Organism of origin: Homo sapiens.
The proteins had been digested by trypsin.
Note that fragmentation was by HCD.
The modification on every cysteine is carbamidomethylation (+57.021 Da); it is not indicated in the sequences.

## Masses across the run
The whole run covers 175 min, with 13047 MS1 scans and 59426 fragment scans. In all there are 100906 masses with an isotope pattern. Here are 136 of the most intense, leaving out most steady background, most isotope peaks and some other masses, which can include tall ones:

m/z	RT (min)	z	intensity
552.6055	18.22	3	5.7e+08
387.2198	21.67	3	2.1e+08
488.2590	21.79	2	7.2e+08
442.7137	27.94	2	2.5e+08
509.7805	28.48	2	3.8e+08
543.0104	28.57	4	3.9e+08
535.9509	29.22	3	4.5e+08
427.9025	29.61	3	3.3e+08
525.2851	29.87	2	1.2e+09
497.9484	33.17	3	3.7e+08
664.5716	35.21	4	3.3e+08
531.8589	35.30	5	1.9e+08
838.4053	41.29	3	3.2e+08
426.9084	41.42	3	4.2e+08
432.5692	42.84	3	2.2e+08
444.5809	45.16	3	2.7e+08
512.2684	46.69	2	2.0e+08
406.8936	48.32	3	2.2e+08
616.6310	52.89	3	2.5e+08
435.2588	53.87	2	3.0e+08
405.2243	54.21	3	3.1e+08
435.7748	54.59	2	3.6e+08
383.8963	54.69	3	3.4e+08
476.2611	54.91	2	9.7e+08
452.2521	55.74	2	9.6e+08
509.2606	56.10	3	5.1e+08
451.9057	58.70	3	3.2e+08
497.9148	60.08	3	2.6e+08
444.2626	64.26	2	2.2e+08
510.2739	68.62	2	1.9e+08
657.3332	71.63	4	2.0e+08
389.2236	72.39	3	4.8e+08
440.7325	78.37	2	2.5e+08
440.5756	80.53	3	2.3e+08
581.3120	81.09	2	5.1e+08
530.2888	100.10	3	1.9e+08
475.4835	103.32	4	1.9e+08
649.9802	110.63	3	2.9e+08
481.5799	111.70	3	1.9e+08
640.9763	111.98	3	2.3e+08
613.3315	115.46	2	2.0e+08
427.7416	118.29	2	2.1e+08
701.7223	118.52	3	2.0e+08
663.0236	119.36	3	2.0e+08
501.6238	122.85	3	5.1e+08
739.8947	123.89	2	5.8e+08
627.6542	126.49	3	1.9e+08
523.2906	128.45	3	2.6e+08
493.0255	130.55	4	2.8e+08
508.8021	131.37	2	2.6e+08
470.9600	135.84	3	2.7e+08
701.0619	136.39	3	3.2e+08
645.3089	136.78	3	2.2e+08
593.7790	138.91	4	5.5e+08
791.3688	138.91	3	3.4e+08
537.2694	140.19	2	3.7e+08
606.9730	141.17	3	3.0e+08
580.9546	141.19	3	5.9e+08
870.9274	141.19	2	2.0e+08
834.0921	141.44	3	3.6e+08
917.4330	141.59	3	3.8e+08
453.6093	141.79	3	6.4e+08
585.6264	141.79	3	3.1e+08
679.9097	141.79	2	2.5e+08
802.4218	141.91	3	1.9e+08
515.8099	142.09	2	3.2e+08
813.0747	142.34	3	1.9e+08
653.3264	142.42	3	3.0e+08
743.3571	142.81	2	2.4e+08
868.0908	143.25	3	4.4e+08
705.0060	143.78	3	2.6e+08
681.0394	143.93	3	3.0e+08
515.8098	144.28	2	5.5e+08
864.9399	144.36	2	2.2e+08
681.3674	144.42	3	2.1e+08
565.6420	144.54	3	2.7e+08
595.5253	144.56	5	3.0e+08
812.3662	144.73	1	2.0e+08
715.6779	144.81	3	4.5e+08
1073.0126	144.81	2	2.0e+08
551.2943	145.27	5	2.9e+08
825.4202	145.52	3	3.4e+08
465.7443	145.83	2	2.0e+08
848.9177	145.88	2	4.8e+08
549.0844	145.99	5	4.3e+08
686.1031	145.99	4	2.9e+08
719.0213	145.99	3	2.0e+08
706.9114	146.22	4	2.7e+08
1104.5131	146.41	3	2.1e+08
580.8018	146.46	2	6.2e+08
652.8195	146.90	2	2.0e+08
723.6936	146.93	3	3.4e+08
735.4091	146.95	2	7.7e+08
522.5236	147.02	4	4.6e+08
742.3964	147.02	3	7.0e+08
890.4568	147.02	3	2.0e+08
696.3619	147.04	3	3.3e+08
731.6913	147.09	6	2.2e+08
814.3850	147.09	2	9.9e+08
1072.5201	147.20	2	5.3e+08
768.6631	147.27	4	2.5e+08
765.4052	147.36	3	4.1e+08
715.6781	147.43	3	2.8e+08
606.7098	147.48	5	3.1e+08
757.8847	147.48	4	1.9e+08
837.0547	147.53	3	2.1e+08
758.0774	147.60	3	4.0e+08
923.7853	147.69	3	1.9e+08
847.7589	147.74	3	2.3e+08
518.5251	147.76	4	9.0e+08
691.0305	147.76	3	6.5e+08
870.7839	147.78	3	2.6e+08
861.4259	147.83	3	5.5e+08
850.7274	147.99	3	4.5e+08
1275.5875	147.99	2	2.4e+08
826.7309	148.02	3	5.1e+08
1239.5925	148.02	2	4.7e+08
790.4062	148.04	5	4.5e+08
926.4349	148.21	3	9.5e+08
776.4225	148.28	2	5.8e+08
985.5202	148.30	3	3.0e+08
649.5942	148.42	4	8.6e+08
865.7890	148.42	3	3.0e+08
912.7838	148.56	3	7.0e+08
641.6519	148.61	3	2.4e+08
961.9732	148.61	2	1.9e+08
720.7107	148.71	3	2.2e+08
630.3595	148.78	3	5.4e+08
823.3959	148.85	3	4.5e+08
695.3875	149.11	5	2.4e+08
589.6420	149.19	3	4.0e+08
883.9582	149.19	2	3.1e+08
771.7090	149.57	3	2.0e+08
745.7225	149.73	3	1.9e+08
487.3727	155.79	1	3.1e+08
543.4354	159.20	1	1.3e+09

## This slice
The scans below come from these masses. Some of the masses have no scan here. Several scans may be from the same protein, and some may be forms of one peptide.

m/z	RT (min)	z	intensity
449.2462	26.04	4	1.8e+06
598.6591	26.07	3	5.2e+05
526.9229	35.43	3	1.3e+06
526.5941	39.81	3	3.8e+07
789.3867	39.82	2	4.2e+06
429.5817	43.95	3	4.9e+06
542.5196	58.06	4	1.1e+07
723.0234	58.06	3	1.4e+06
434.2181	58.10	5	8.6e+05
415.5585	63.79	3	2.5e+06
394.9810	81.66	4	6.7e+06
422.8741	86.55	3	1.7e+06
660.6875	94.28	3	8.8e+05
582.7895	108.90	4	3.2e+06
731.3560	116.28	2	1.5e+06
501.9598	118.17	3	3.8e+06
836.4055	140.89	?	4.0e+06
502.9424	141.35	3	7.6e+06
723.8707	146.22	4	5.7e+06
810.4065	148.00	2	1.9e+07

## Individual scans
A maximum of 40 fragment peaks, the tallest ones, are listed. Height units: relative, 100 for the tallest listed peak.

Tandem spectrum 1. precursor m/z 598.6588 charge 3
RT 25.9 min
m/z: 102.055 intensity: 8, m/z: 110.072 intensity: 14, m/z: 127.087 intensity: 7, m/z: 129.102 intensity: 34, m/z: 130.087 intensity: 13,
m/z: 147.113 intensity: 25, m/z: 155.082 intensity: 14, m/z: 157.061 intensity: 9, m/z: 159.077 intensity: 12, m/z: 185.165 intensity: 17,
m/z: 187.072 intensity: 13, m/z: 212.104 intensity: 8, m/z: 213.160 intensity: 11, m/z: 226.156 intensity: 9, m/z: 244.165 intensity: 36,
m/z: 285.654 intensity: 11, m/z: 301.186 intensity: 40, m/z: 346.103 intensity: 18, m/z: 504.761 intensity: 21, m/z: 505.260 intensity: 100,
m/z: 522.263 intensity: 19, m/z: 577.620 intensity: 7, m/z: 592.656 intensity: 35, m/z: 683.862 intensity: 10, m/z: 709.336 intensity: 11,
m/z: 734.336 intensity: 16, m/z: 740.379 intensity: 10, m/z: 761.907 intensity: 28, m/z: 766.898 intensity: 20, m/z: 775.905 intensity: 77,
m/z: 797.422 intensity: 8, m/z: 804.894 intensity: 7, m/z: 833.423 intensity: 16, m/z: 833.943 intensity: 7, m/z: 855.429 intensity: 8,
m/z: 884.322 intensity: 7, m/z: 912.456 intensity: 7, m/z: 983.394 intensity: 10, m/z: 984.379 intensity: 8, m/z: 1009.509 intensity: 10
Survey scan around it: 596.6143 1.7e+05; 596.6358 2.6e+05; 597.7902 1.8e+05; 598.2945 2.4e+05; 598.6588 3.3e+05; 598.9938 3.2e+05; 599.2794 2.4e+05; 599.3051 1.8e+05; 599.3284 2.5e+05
Candidates:
1. GRTASPINSPARGTPSPK (0.90)
From: Fibronectin type III and SPRY domain-containing protein 1 (FSD1, Q9BTV5)
Fragment ions: 147.113 = y1 +K | 244.165 = y2 +P | 285.654 = b6++ | 797.422 = b8 +IN | 683.862 = b14++ | 775.905 = b16++ +PS | 129.102 = y1-H2O | 130.087 = y1-NH3 | 226.156 = y2-H2O | 766.898 = b16-H2O++ | 592.656 = parent-H2O+++

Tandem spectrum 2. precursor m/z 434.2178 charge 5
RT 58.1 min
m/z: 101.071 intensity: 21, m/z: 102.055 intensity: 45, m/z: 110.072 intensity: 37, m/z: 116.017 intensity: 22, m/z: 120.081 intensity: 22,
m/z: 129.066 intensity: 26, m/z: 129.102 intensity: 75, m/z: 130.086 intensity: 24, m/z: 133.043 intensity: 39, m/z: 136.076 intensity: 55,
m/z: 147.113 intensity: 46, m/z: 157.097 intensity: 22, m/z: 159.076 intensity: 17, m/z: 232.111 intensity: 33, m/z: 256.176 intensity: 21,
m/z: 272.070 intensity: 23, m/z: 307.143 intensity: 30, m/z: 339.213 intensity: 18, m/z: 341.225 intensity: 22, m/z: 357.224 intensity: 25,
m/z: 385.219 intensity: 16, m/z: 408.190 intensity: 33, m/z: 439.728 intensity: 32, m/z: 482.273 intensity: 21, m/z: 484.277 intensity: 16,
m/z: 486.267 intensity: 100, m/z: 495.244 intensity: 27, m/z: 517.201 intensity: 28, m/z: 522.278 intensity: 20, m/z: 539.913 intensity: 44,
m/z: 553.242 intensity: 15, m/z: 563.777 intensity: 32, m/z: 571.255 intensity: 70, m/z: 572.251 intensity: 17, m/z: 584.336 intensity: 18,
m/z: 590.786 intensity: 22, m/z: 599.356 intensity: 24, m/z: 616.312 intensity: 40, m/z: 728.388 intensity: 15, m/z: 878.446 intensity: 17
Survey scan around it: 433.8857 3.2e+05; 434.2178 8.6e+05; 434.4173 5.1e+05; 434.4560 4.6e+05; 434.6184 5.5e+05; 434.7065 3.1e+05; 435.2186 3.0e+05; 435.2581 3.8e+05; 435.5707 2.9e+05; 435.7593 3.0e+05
Candidates:
1. RVTELECVSSQAN[Deamidated]AVHTHK (0.90)
From: Homer protein homolog 1 (HOMER1, Q86YM7)
Fragment ions: 147.113 = y1 +K | 385.219 = y3 +TH | 522.278 = y4 +H | 878.446 = y8 | 439.728 = y8++ | 590.786 = y11++ +SSQ | 256.176 = b2 +RV | 357.224 = b3 +T | 486.267 = b4 +E | 599.356 = b5 +L | 728.388 = b6 +E | 129.102 = y1-H2O | 130.086 = y1-NH3 | 495.244 = y9-NH3++ | 120.081 = b2-NH3++ | 339.213 = b3-H2O | 101.071 = immonium Q | 102.055 = immonium E | 110.072 = immonium H | 133.043 = immonium C(cam)

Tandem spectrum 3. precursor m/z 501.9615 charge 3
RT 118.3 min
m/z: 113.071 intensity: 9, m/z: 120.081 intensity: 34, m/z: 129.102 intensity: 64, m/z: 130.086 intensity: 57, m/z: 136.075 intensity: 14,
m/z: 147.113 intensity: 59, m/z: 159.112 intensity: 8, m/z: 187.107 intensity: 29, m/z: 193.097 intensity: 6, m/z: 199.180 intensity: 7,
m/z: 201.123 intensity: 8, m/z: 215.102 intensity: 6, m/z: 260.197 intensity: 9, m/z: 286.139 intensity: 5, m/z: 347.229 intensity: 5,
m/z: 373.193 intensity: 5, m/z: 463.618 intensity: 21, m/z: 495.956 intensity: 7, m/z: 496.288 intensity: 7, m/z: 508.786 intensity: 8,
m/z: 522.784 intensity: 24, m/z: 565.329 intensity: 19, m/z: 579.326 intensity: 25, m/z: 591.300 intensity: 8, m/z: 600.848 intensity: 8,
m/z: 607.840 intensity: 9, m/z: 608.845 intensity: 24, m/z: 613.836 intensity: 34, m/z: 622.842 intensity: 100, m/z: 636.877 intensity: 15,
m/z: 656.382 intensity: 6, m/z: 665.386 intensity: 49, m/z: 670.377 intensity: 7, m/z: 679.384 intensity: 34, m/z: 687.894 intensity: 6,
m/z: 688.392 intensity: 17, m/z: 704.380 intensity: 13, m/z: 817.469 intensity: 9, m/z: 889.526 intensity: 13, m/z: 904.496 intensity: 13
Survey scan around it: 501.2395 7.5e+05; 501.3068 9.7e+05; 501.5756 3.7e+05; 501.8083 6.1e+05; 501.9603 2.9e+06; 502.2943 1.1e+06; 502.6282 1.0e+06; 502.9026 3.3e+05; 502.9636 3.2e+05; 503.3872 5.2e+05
Candidates:
1. DVSRMRSVLISLK (0.90)
2. DVSRLRSVLMSLK (0.05)
The fragments do not clearly separate these candidates.
From: Clathrin light chain A (CLTA, P09496)
Fragment ions for the leading candidate: 147.113 = y1 +K | 260.197 = y2 +L | 347.229 = y3 +S | 463.618 = y12+++ | 215.102 = b2 +DV | 373.193 = b6++ | 522.784 = b9++ +SVL | 579.326 = b10++ +I | 622.842 = b11++ +S | 679.384 = b12++ +L | 129.102 = y1-H2O | 130.086 = y1-NH3 | 636.877 = y11-NH3++ | 286.139 = b5-H2O++ | 613.836 = b11-H2O++ | 670.377 = b12-H2O++ | 187.107 = a2 | 495.956 = parent-H2O+++ | 496.288 = parent-NH3+++ | 201.123 = internal-IS

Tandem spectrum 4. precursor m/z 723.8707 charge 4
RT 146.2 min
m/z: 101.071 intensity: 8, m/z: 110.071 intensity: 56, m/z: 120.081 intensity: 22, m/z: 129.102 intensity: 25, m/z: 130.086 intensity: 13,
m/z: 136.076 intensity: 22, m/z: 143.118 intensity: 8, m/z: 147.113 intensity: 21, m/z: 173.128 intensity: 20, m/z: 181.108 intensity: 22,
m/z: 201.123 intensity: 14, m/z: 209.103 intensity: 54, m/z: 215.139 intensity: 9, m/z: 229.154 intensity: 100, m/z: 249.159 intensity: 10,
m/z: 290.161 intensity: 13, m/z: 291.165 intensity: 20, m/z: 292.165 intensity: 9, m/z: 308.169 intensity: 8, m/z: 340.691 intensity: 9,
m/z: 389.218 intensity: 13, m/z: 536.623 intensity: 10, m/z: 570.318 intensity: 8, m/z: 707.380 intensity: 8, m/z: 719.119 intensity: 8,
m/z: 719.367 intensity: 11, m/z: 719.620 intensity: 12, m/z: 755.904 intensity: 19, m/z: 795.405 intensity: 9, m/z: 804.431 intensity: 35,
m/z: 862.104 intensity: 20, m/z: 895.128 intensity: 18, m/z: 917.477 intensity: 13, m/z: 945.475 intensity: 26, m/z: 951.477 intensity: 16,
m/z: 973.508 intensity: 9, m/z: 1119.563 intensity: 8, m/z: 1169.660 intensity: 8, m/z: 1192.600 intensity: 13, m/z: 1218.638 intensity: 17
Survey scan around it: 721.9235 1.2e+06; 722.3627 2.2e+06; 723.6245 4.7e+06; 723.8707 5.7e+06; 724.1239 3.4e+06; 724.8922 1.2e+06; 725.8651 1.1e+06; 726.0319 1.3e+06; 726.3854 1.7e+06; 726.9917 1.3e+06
Candidates:
1. HAVTVSYFYDSTRNVYRIISLDGSK as its M+1 isotope (0.90)
From: Homer protein homolog 1 (HOMER1, Q86YM7)
Fragment ions: 147.113 = y1 +K | 291.165 = y3 +GS | 570.318 = y15+++ | 1192.600 = y20++ | 795.405 = y20+++ | 862.104 = y22+++ +TV | 895.128 = y23+++ +V | 209.103 = b2 +HA | 308.169 = b3 +V | 129.102 = y1-H2O | 130.086 = y1-NH3 | 290.161 = b3-H2O | 181.108 = a2 | 719.119 = parent-H2O++++ | 719.367 = parent-NH3++++ | 173.128 = internal-VT-CO | 201.123 = internal-VT | 110.071 = immonium H | 120.081 = immonium F | 136.076 = immonium Y | 719.620 = parent-NH3++++ isotope

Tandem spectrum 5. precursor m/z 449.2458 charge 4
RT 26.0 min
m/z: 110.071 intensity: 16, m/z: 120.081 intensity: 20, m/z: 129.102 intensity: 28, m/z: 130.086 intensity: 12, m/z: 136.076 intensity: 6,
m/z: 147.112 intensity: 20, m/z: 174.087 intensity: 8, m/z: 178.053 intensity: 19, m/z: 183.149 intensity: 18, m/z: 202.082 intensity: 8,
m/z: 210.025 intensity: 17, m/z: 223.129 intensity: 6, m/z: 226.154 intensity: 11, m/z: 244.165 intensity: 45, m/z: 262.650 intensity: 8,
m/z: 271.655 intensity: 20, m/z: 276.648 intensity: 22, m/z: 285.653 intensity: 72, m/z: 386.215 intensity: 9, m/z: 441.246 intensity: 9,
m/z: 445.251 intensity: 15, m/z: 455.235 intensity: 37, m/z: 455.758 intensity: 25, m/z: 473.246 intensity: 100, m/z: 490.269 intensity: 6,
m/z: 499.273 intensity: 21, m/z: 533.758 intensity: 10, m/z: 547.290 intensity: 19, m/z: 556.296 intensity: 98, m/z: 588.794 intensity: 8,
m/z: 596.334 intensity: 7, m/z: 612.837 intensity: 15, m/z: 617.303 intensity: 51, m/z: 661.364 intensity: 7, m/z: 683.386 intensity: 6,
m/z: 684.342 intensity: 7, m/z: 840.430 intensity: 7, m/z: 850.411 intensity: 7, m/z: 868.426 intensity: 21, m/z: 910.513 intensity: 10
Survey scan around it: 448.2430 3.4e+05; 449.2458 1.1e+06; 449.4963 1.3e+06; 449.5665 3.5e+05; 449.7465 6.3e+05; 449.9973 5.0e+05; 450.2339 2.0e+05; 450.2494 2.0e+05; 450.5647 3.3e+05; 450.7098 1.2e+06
Same neutral mass as scan 1, in a different charge state and at about the same time. The peaks in common include that scan's b6++, y1 and y2.
Candidates:
1. GRTASPINSPARGTPSPK (0.90)
From: Fibronectin type III and SPRY domain-containing protein 1 (FSD1, Q9BTV5)
Fragment ions: 147.112 = y1 +K | 244.165 = y2 +P | 910.513 = y9 | 455.758 = y9++ | 499.273 = y10++ +S | 556.296 = y11++ +N | 612.837 = y12++ +I | 661.364 = y13++ +P | 441.246 = y13+++ | 386.215 = b4 | 473.246 = b5 +S | 285.653 = b6++ +P | 683.386 = b7 +I | 129.102 = y1-H2O | 130.086 = y1-NH3 | 226.154 = y2-H2O | 490.269 = y10-H2O++ | 547.290 = y11-H2O++ | 455.235 = b5-H2O | 276.648 = b6-H2O++ | 445.251 = a5 | 174.087 = internal-NS-CO | 202.082 = internal-NS

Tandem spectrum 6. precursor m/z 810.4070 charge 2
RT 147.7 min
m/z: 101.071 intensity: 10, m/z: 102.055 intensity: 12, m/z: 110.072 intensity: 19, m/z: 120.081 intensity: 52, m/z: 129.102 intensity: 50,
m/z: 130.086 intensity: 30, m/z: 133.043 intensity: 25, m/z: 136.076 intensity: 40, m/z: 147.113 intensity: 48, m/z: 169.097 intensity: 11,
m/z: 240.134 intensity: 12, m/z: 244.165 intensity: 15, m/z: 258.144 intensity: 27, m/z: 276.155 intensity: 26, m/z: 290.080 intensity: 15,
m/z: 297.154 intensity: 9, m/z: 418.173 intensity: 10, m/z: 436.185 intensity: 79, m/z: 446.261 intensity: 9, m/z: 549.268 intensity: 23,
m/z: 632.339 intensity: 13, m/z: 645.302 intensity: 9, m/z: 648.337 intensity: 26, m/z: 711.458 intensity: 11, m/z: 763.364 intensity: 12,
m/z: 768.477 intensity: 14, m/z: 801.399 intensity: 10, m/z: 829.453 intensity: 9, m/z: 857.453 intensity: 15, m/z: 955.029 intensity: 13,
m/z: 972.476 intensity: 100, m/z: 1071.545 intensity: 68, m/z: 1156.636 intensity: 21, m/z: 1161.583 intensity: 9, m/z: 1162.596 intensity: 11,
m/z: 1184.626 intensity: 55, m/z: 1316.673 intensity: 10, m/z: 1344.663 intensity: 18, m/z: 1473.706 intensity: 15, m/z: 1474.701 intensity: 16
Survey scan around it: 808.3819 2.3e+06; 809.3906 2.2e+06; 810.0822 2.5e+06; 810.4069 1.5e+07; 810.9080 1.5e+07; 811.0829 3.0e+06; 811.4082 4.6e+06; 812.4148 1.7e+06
Candidates:
1. [Gln->pyro-Glu]-QTFERLVDVICEK (0.99)
From: Ras-related protein Rab-3A (RAB3A, P20336)
Fragment ions: 147.113 = y1 +K | 276.155 = y2 +E | 436.185 = y3 +C | 549.268 = y4 +I | 648.337 = y5 +V | 763.364 = y6 +D | 645.302 = b5 | 857.453 = b7 +LV | 972.476 = b8 +D | 1071.545 = b9 +V | 1184.626 = b10 +I | 1344.663 = b11 +C | 1473.706 = b12 +E | 129.102 = y1-H2O | 130.086 = y1-NH3 | 258.144 = y2-H2O | 418.173 = y3-H2O | 829.453 = a7 | 1156.636 = a10 | 1316.673 = a11 | 801.399 = parent-H2O++ | 290.080 = internal-CE | 101.071 = immonium Q | 102.055 = immonium E | 120.081 = immonium F | 133.043 = immonium C(cam) | 1474.701 = b12 isotope

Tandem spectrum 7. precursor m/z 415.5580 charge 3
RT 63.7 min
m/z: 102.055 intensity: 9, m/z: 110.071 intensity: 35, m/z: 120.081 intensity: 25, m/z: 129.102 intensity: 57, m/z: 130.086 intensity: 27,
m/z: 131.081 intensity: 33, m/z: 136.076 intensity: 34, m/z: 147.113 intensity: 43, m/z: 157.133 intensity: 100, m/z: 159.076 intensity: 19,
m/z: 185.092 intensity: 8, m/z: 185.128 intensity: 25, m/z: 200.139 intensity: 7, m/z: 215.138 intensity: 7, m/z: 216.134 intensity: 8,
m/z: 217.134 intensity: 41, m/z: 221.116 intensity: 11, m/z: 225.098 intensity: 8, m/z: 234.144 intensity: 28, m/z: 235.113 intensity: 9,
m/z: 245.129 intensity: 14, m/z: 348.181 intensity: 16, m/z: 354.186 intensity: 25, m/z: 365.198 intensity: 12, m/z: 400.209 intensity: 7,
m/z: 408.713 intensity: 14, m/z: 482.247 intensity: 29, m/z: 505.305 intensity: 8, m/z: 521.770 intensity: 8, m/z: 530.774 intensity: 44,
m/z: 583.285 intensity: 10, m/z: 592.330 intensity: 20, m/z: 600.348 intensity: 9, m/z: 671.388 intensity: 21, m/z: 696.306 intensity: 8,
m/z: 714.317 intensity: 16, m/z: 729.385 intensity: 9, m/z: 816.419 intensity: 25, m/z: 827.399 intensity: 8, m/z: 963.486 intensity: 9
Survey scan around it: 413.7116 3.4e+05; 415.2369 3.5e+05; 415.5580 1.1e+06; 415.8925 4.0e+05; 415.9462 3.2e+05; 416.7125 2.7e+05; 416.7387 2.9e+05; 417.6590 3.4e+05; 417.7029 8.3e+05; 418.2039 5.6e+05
Candidates:
1. ALPFSHSSAISK (0.99)
From: Homer protein homolog 1 (HOMER1, Q86YM7)
Fragment ions: 147.113 = y1 +K | 234.144 = y2 +S | 592.330 = y6 | 729.385 = y7 +H | 365.198 = y7++ | 816.419 = y8 +S | 408.713 = y8++ | 963.486 = y9 +F | 482.247 = y9++ | 530.774 = y10++ +P | 354.186 = y10+++ | 185.128 = b2 +AL | 827.399 = b8 | 129.102 = y1-H2O | 130.086 = y1-NH3 | 216.134 = y2-H2O | 521.770 = y10-H2O++ | 157.133 = a2 | 131.081 = internal-SA-CO | 159.076 = internal-SA | 217.134 = internal-PF-CO | 225.098 = internal-SH | 245.129 = internal-PF | 110.071 = immonium H | 120.081 = immonium F

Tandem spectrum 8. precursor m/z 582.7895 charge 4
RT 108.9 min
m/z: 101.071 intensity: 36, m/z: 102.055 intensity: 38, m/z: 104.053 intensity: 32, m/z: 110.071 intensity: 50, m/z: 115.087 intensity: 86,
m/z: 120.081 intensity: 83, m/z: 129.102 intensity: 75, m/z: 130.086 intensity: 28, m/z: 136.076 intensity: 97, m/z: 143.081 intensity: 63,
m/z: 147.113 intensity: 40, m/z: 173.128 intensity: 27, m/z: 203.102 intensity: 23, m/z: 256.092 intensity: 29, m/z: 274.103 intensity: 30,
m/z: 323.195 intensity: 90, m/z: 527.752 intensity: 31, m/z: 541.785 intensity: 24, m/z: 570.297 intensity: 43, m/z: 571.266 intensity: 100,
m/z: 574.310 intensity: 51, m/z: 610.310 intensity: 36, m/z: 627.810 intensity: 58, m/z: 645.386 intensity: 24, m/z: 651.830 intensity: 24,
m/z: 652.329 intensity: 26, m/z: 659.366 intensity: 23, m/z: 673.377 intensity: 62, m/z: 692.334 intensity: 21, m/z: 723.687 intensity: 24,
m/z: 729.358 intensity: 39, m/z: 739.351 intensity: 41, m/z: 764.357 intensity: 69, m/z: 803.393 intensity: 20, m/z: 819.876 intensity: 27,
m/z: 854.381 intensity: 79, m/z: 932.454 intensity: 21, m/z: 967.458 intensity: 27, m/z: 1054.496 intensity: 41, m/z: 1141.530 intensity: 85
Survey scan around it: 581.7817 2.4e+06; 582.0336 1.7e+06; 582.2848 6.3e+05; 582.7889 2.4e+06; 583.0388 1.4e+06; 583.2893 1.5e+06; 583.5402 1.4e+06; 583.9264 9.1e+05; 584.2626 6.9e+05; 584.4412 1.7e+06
Candidates:
1. AAFRQVQGSEISSIDEFCRK (0.99)
From: Vacuolar protein sorting-associated protein 28 homolog (VPS28, Q9UK41)
Fragment ions: 147.113 = y1 +K | 610.310 = y4 +FCR | 739.351 = y5 +E | 854.381 = y6 +D | 967.458 = y7 +I | 1054.496 = y8 +S | 527.752 = y8++ | 1141.530 = y9 +S | 571.266 = y9++ | 627.810 = y10++ +I | 692.334 = y11++ +E | 764.357 = y13++ +GS | 729.358 = y18+++ | 143.081 = b2 +AA | 574.310 = b5 +FRQ | 673.377 = b6 +V | 129.102 = y1-H2O | 130.086 = y1-NH3 | 819.876 = y14-NH3++ | 115.087 = a2 | 645.386 = a6 | 256.092 = internal-GSE-H2O | 274.103 = internal-GSE | 101.071 = immonium Q | 102.055 = immonium E | 120.081 = immonium F

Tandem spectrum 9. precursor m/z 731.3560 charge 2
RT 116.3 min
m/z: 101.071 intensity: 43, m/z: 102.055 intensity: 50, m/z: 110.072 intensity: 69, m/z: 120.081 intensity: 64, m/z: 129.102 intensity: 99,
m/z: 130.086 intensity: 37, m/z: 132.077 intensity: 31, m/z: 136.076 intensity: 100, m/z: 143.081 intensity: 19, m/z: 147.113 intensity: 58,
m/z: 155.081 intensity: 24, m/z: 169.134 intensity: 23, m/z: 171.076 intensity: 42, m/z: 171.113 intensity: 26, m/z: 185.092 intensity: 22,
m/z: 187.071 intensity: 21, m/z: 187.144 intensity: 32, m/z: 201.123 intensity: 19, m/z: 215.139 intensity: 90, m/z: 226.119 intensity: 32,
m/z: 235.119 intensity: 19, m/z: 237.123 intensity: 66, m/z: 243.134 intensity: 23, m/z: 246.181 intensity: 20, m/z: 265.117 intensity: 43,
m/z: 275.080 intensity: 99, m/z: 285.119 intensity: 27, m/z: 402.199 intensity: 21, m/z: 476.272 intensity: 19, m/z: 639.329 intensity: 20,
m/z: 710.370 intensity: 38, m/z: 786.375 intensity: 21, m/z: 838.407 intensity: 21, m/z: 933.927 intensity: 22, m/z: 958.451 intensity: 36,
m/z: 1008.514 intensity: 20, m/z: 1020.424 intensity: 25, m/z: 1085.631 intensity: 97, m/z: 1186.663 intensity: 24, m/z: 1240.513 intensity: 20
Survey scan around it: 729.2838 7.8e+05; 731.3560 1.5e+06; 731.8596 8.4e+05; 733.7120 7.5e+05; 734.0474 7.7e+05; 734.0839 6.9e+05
Candidates: no confident match

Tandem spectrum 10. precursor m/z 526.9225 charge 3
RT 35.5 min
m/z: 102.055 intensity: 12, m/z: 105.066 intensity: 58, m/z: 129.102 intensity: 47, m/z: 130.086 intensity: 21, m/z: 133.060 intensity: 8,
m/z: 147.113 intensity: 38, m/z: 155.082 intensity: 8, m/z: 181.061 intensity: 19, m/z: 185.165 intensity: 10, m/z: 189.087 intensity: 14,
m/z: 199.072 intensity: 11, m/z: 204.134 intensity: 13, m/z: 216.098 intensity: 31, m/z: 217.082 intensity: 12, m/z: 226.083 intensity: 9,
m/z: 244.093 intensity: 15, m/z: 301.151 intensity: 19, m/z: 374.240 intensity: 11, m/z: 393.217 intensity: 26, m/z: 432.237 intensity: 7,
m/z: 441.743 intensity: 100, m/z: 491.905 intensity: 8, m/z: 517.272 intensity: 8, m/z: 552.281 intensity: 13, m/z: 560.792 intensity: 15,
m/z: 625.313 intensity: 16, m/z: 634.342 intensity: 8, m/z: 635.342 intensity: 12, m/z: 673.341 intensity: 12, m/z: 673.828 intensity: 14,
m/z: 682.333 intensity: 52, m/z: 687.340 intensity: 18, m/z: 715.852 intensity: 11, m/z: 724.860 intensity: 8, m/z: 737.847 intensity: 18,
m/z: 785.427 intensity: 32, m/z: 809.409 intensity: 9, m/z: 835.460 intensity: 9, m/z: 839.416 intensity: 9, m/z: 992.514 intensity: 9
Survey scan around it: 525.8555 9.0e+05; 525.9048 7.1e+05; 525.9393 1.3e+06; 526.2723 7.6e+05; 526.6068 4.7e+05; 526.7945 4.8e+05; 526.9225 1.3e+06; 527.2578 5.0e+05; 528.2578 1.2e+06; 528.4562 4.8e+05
Candidates:
1. SQNEQEAFRN[Deamidated]NLK (0.90)
2. SQNEQEAFRNN[Deamidated]LK (0.05)
Positional isomers that this scan does not fully resolve.
From: Homer protein homolog 1 (HOMER1, Q86YM7)
Fragment ions for the leading candidate: 147.113 = y1 +K | 374.240 = y3 +NL | 432.237 = y7++ | 992.514 = y8 +E | 560.792 = y9++ +Q | 625.313 = y10++ +E | 682.333 = y11++ +N | 216.098 = b2 +SQ | 129.102 = y1-H2O | 130.086 = y1-NH3 | 552.281 = y9-NH3++ | 737.847 = y12-NH3++ | 199.072 = b2-NH3 | 102.055 = immonium E

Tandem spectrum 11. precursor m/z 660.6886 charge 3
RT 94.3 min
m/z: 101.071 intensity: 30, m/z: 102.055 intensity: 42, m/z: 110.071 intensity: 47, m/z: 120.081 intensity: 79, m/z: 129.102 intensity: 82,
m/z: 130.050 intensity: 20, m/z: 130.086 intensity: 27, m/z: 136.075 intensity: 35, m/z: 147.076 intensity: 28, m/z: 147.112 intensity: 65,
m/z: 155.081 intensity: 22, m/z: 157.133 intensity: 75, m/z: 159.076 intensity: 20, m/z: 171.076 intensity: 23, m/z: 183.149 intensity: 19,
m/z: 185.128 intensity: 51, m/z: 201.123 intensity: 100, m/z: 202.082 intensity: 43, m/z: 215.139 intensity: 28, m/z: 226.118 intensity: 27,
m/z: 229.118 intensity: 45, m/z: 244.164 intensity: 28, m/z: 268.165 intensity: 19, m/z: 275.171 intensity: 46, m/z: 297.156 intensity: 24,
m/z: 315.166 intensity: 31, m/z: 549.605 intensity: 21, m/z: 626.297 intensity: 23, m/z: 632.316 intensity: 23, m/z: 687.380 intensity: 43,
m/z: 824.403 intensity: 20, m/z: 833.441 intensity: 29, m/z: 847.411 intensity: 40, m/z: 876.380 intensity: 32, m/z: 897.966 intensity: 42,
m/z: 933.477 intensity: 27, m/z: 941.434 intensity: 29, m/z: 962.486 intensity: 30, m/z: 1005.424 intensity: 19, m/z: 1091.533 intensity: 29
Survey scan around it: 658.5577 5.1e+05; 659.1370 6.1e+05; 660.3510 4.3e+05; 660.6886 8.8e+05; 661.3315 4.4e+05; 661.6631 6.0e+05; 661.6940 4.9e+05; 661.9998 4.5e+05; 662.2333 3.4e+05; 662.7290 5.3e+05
Candidates: unidentified

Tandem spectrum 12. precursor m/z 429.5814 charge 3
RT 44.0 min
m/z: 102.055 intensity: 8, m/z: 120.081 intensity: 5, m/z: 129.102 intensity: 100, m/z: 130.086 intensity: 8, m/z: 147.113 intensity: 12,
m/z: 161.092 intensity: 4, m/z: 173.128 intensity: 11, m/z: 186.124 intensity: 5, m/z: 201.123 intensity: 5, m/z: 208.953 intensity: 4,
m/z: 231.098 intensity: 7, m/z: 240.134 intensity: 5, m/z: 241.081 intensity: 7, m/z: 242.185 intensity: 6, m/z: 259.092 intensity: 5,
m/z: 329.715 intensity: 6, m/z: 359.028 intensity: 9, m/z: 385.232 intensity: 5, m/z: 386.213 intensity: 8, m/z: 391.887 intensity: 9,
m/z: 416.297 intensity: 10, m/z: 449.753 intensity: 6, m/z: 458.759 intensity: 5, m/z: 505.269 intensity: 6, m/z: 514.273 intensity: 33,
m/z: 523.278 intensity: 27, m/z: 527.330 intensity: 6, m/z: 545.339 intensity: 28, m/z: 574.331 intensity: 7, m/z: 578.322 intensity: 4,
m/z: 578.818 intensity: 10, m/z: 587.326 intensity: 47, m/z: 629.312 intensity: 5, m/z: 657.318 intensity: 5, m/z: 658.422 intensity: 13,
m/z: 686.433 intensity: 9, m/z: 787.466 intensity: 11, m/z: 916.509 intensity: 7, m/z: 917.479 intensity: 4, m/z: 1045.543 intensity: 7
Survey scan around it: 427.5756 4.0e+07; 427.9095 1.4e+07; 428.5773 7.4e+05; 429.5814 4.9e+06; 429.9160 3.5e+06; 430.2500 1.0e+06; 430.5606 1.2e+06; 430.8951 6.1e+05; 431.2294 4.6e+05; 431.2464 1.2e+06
Candidates:
1. LKEEEIERLK (0.99)
From: Homer protein homolog 1 (HOMER1, Q86YM7)
Fragment ions: 147.113 = y1 +K | 416.297 = y3 +RL | 545.339 = y4 +E | 658.422 = y5 +I | 329.715 = y5++ | 787.466 = y6 +E | 916.509 = y7 +E | 458.759 = y7++ | 1045.543 = y8 +E | 523.278 = y8++ | 587.326 = y9++ +K | 391.887 = y9+++ | 242.185 = b2 +LK | 629.312 = b5 +EEE | 514.273 = b8++ +IER | 129.102 = y1-H2O | 130.086 = y1-NH3 | 527.330 = y4-H2O | 385.232 = y6-H2O++ | 449.753 = y7-H2O++ | 578.322 = y9-H2O++ | 578.818 = y9-NH3++ | 505.269 = b8-H2O++ | 231.098 = internal-EE-CO | 241.081 = internal-EE-H2O | 259.092 = internal-EE | 102.055 = immonium E

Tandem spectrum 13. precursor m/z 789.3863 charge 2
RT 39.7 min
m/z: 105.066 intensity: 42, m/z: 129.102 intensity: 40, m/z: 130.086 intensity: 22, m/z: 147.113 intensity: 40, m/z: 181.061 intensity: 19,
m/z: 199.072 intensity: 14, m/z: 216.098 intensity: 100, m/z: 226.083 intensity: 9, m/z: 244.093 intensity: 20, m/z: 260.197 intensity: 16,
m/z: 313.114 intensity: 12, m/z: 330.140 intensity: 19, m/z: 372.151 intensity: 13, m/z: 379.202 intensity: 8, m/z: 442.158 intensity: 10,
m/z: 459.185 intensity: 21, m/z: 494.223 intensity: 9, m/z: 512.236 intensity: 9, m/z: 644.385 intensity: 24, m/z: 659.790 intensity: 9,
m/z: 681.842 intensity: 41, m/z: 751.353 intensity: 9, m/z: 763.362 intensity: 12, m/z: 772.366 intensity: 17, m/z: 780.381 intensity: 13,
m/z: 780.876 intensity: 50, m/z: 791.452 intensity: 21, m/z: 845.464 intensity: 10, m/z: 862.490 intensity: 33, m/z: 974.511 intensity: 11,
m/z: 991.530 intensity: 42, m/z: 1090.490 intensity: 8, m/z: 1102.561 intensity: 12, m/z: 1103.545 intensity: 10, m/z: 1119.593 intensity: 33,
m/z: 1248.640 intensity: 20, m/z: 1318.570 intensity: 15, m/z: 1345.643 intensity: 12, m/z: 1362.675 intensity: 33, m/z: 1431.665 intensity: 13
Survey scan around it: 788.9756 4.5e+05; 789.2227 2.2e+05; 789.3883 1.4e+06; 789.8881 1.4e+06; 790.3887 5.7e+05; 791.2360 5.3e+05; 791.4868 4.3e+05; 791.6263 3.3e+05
Against scan 10, this peptide measures about 0.99 Da lighter. Shared peaks include that scan's b2 and y1. Shifted by that mass, divided by the ion's charge: that scan's y8 to 991.530, y11++ to 681.842.
Candidates:
1. SQNEQEAFRNNLK (0.99)
From: Homer protein homolog 1 (HOMER1, Q86YM7)
Fragment ions: 147.113 = y1 +K | 260.197 = y2 +L | 644.385 = y5 +RNN | 791.452 = y6 +F | 862.490 = y7 +A | 991.530 = y8 +E | 1119.593 = y9 +Q | 1248.640 = y10 +E | 1362.675 = y11 +N | 681.842 = y11++ | 216.098 = b2 +SQ | 330.140 = b3 +N | 459.185 = b4 +E | 1090.490 = b9 | 1318.570 = b11 +NN | 659.790 = b11++ | 1431.665 = b12 +L | 129.102 = y1-H2O | 130.086 = y1-NH3 | 845.464 = y7-NH3 | 974.511 = y8-NH3 | 1102.561 = y9-NH3 | 1345.643 = y11-NH3 | 199.072 = b2-NH3 | 313.114 = b3-NH3 | 442.158 = b4-NH3 | 780.381 = parent-H2O++ | 780.876 = parent-NH3++ | 226.083 = internal-NE-H2O | 244.093 = internal-NE | 372.151 = internal-QNE

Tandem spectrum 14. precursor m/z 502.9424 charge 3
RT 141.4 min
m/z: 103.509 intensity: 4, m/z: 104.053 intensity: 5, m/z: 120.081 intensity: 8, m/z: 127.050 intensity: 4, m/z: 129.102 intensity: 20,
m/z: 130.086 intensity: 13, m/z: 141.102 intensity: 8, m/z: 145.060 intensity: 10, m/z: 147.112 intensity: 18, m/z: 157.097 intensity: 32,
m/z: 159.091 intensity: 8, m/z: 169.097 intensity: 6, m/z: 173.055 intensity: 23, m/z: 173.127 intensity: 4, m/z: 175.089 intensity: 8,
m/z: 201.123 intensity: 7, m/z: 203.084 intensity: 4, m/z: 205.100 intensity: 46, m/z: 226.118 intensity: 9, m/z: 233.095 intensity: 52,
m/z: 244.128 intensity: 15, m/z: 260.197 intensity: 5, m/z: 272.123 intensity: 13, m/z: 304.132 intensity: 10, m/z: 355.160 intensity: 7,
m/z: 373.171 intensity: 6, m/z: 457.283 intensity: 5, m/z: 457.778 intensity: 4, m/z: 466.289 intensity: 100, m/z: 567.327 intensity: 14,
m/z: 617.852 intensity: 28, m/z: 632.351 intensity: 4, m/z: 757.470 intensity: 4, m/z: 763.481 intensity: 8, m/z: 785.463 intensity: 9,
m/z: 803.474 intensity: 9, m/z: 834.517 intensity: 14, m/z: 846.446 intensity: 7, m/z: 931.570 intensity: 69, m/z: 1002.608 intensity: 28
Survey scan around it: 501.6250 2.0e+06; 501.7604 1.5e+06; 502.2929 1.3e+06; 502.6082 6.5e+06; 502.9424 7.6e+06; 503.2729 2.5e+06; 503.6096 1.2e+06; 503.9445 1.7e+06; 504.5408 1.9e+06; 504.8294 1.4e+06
Candidates:
1. DGVTMAPAFRLSLK as its M+1 isotope (0.99)
From: Fibronectin type III and SPRY domain-containing protein 1 (FSD1, Q9BTV5)
Fragment ions: 147.112 = y1 +K | 260.197 = y2 +L | 763.481 = y6 | 834.517 = y7 +A | 931.570 = y8 +P | 466.289 = y8++ | 1002.608 = y9 +A | 567.327 = y10++ +M | 617.852 = y11++ +T | 173.055 = b2 +DG | 272.123 = b3 +V | 373.171 = b4 +T | 129.102 = y1-H2O | 130.086 = y1-NH3 | 457.283 = y8-H2O++ | 457.778 = y8-NH3++ | 355.160 = b4-H2O | 145.060 = a2 | 244.128 = a3 | 141.102 = internal-AP-CO | 157.097 = internal-GV | 169.097 = internal-AP | 173.127 = internal-VT-CO | 175.089 = internal-MA-CO | 201.123 = internal-VT | 203.084 = internal-MA | 205.100 = internal-TM-CO | 233.095 = internal-TM | 304.132 = internal-TMA | 104.053 = immonium M | 120.081 = immonium F

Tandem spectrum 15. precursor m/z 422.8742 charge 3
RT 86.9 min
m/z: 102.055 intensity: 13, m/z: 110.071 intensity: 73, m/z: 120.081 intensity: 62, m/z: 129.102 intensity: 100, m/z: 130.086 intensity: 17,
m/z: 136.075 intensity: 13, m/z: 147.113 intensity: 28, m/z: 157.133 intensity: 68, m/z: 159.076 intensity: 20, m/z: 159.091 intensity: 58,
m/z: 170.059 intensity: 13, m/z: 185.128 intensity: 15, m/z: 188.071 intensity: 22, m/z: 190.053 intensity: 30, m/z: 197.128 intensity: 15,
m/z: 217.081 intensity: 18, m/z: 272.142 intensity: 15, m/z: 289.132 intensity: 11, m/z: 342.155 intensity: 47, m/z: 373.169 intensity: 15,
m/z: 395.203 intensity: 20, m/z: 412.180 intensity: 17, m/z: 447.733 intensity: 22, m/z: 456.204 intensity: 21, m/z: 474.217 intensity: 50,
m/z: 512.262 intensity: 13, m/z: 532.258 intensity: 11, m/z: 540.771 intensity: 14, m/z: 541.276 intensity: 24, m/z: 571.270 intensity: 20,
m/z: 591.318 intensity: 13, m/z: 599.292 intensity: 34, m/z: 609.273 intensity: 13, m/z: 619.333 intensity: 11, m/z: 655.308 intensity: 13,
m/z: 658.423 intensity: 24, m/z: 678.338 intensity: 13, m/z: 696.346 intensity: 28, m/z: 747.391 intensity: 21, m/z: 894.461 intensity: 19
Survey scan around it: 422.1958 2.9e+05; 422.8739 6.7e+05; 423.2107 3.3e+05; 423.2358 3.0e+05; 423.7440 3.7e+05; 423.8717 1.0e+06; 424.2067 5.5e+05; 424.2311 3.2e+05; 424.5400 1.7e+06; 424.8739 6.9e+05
Candidates:
1. DEKTPPSGLHW (0.99)
From: Polymerase delta-interacting protein 2 (POLDIP2, Q9Y2S7)
Fragment ions: 342.155 = y2 +HW | 512.262 = y4 +GL | 599.292 = y5 +S | 696.346 = y6 +P | 447.733 = y8++ +TP | 373.169 = b3 +DEK | 474.217 = b4 +T | 571.270 = b5 +P | 678.338 = y6-H2O | 456.204 = b4-H2O | 217.081 = a2 | 395.203 = internal-SGLH | 102.055 = immonium E | 110.071 = immonium H | 159.091 = immonium W

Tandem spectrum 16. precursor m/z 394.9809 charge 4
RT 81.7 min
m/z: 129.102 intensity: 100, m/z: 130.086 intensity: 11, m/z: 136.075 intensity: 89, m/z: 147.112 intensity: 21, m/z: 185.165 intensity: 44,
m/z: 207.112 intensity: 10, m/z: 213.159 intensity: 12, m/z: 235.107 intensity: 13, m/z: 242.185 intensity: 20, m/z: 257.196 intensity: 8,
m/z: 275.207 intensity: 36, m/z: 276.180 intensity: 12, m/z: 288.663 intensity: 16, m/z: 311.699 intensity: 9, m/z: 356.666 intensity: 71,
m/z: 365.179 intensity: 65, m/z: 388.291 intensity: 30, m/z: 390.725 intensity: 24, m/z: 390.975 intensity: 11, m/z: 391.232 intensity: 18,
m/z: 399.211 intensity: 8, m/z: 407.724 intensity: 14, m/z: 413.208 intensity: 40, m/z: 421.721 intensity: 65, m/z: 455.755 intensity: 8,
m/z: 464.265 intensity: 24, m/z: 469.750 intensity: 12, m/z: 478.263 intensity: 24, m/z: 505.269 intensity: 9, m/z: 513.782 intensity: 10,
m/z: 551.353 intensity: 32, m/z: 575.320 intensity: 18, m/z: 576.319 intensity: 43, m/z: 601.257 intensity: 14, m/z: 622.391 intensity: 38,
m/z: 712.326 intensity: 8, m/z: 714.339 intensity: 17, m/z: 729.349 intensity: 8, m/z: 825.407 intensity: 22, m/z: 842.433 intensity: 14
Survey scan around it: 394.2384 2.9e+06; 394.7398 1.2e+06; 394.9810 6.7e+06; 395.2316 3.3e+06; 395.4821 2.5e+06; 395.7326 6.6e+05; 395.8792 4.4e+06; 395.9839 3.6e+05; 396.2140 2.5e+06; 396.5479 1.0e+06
Candidates: no confident match

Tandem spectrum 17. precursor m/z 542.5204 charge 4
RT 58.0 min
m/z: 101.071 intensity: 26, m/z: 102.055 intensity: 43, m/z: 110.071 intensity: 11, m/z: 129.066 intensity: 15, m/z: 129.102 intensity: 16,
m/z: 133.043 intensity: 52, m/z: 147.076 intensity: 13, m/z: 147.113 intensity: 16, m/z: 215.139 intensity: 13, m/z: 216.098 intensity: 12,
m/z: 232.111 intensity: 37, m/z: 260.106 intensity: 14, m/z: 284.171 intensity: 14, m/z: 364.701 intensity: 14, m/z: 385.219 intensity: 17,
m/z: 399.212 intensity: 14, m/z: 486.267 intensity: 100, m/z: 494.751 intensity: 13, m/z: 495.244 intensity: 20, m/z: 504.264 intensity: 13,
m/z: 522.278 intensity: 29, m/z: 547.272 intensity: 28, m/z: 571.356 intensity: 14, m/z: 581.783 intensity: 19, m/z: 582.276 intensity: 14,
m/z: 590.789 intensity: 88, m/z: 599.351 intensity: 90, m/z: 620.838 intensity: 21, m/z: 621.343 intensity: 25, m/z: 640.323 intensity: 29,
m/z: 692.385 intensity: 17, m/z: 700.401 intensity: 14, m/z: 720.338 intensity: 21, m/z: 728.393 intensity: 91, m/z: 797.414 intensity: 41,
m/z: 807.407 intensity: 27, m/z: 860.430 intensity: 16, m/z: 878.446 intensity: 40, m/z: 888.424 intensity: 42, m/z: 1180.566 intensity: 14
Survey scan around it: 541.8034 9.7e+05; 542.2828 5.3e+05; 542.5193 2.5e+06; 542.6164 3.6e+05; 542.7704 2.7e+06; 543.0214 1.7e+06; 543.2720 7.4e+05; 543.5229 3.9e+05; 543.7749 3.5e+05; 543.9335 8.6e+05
Same neutral mass as scan 2, in a different charge state and at about the same time. Recurring here: that scan's b4, b5, b6, y1, y3, y4, y8 and y11++.
Candidates:
1. RVTELECVSSQAN[Deamidated]AVHTHK (0.99)
From: Homer protein homolog 1 (HOMER1, Q86YM7)
Fragment ions: 147.113 = y1 +K | 284.171 = y2 +H | 385.219 = y3 +T | 522.278 = y4 +H | 621.343 = y5 +V | 692.385 = y6 +A | 807.407 = y7 +N[Deamidated] | 878.446 = y8 +A | 547.272 = y10++ +SQ | 1180.566 = y11 +S | 590.789 = y11++ | 640.323 = y12++ +V | 720.338 = y13++ +C | 486.267 = b4 | 599.351 = b5 +L | 728.393 = b6 +E | 364.701 = b6++ | 888.424 = b7 +C | 129.102 = y1-H2O | 504.264 = y4-H2O | 860.430 = y8-H2O | 494.751 = y9-H2O++ | 495.244 = y9-NH3++ | 581.783 = y11-H2O++ | 582.276 = y11-NH3++ | 571.356 = a5 | 700.401 = a6 | 216.098 = internal-SQ | 232.111 = internal-CV-CO | 260.106 = internal-CV | 101.071 = immonium Q | 102.055 = immonium E | 110.071 = immonium H | 133.043 = immonium C(cam)

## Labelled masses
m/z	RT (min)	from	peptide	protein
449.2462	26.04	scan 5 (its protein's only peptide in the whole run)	GRTASPINSPARGTPSPK	FSD1 (rests on one peptide)
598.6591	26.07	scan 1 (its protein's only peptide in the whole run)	GRTASPINSPARGTPSPK	FSD1 (rests on one peptide)
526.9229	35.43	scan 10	SQNEQEAFRN[Deamidated]NLK (site uncertain)	HOMER1
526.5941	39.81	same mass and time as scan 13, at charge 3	SQNEQEAFRNNLK	HOMER1
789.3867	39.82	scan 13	SQNEQEAFRNNLK	HOMER1
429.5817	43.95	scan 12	LKEEEIERLK	HOMER1
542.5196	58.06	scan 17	RVTELECVSSQAN[Deamidated]AVHTHK	HOMER1
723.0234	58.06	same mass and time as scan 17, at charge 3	RVTELECVSSQAN[Deamidated]AVHTHK	HOMER1
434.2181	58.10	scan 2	RVTELECVSSQAN[Deamidated]AVHTHK	HOMER1
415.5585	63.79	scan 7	ALPFSHSSAISK	HOMER1
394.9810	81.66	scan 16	no label	-
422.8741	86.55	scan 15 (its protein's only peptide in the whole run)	DEKTPPSGLHW	POLDIP2 (rests on one peptide)
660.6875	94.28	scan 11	no label	-
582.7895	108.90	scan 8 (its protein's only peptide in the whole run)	AAFRQVQGSEISSIDEFCRK	VPS28 (rests on one peptide)
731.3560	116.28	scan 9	no label	-
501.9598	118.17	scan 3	DVSRMRSVLISLK	CLTA
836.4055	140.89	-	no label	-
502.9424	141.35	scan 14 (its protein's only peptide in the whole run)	DGVTMAPAFRLSLK as its M+1 isotope	FSD1 (rests on one peptide)
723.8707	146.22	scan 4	HAVTVSYFYDSTRNVYRIISLDGSK as its M+1 isotope	HOMER1
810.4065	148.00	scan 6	[Gln->pyro-Glu]-QTFERLVDVICEK	RAB3A

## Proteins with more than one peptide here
- Scans 1, 5 and 14: 2 peptides of Fibronectin type III and SPRY domain-containing protein 1 (FSD1, Q9BTV5). These scans cover residues 122-135 and 309-326 of its 496 residues.
- Scans 2, 4, 7, 10, 12, 13 and 17: 5 peptides of Homer protein homolog 1 (HOMER1, Q86YM7). These scans cover residues 30-54, 170-181, 228-246, 262-271 and 315-327 of its 354 residues.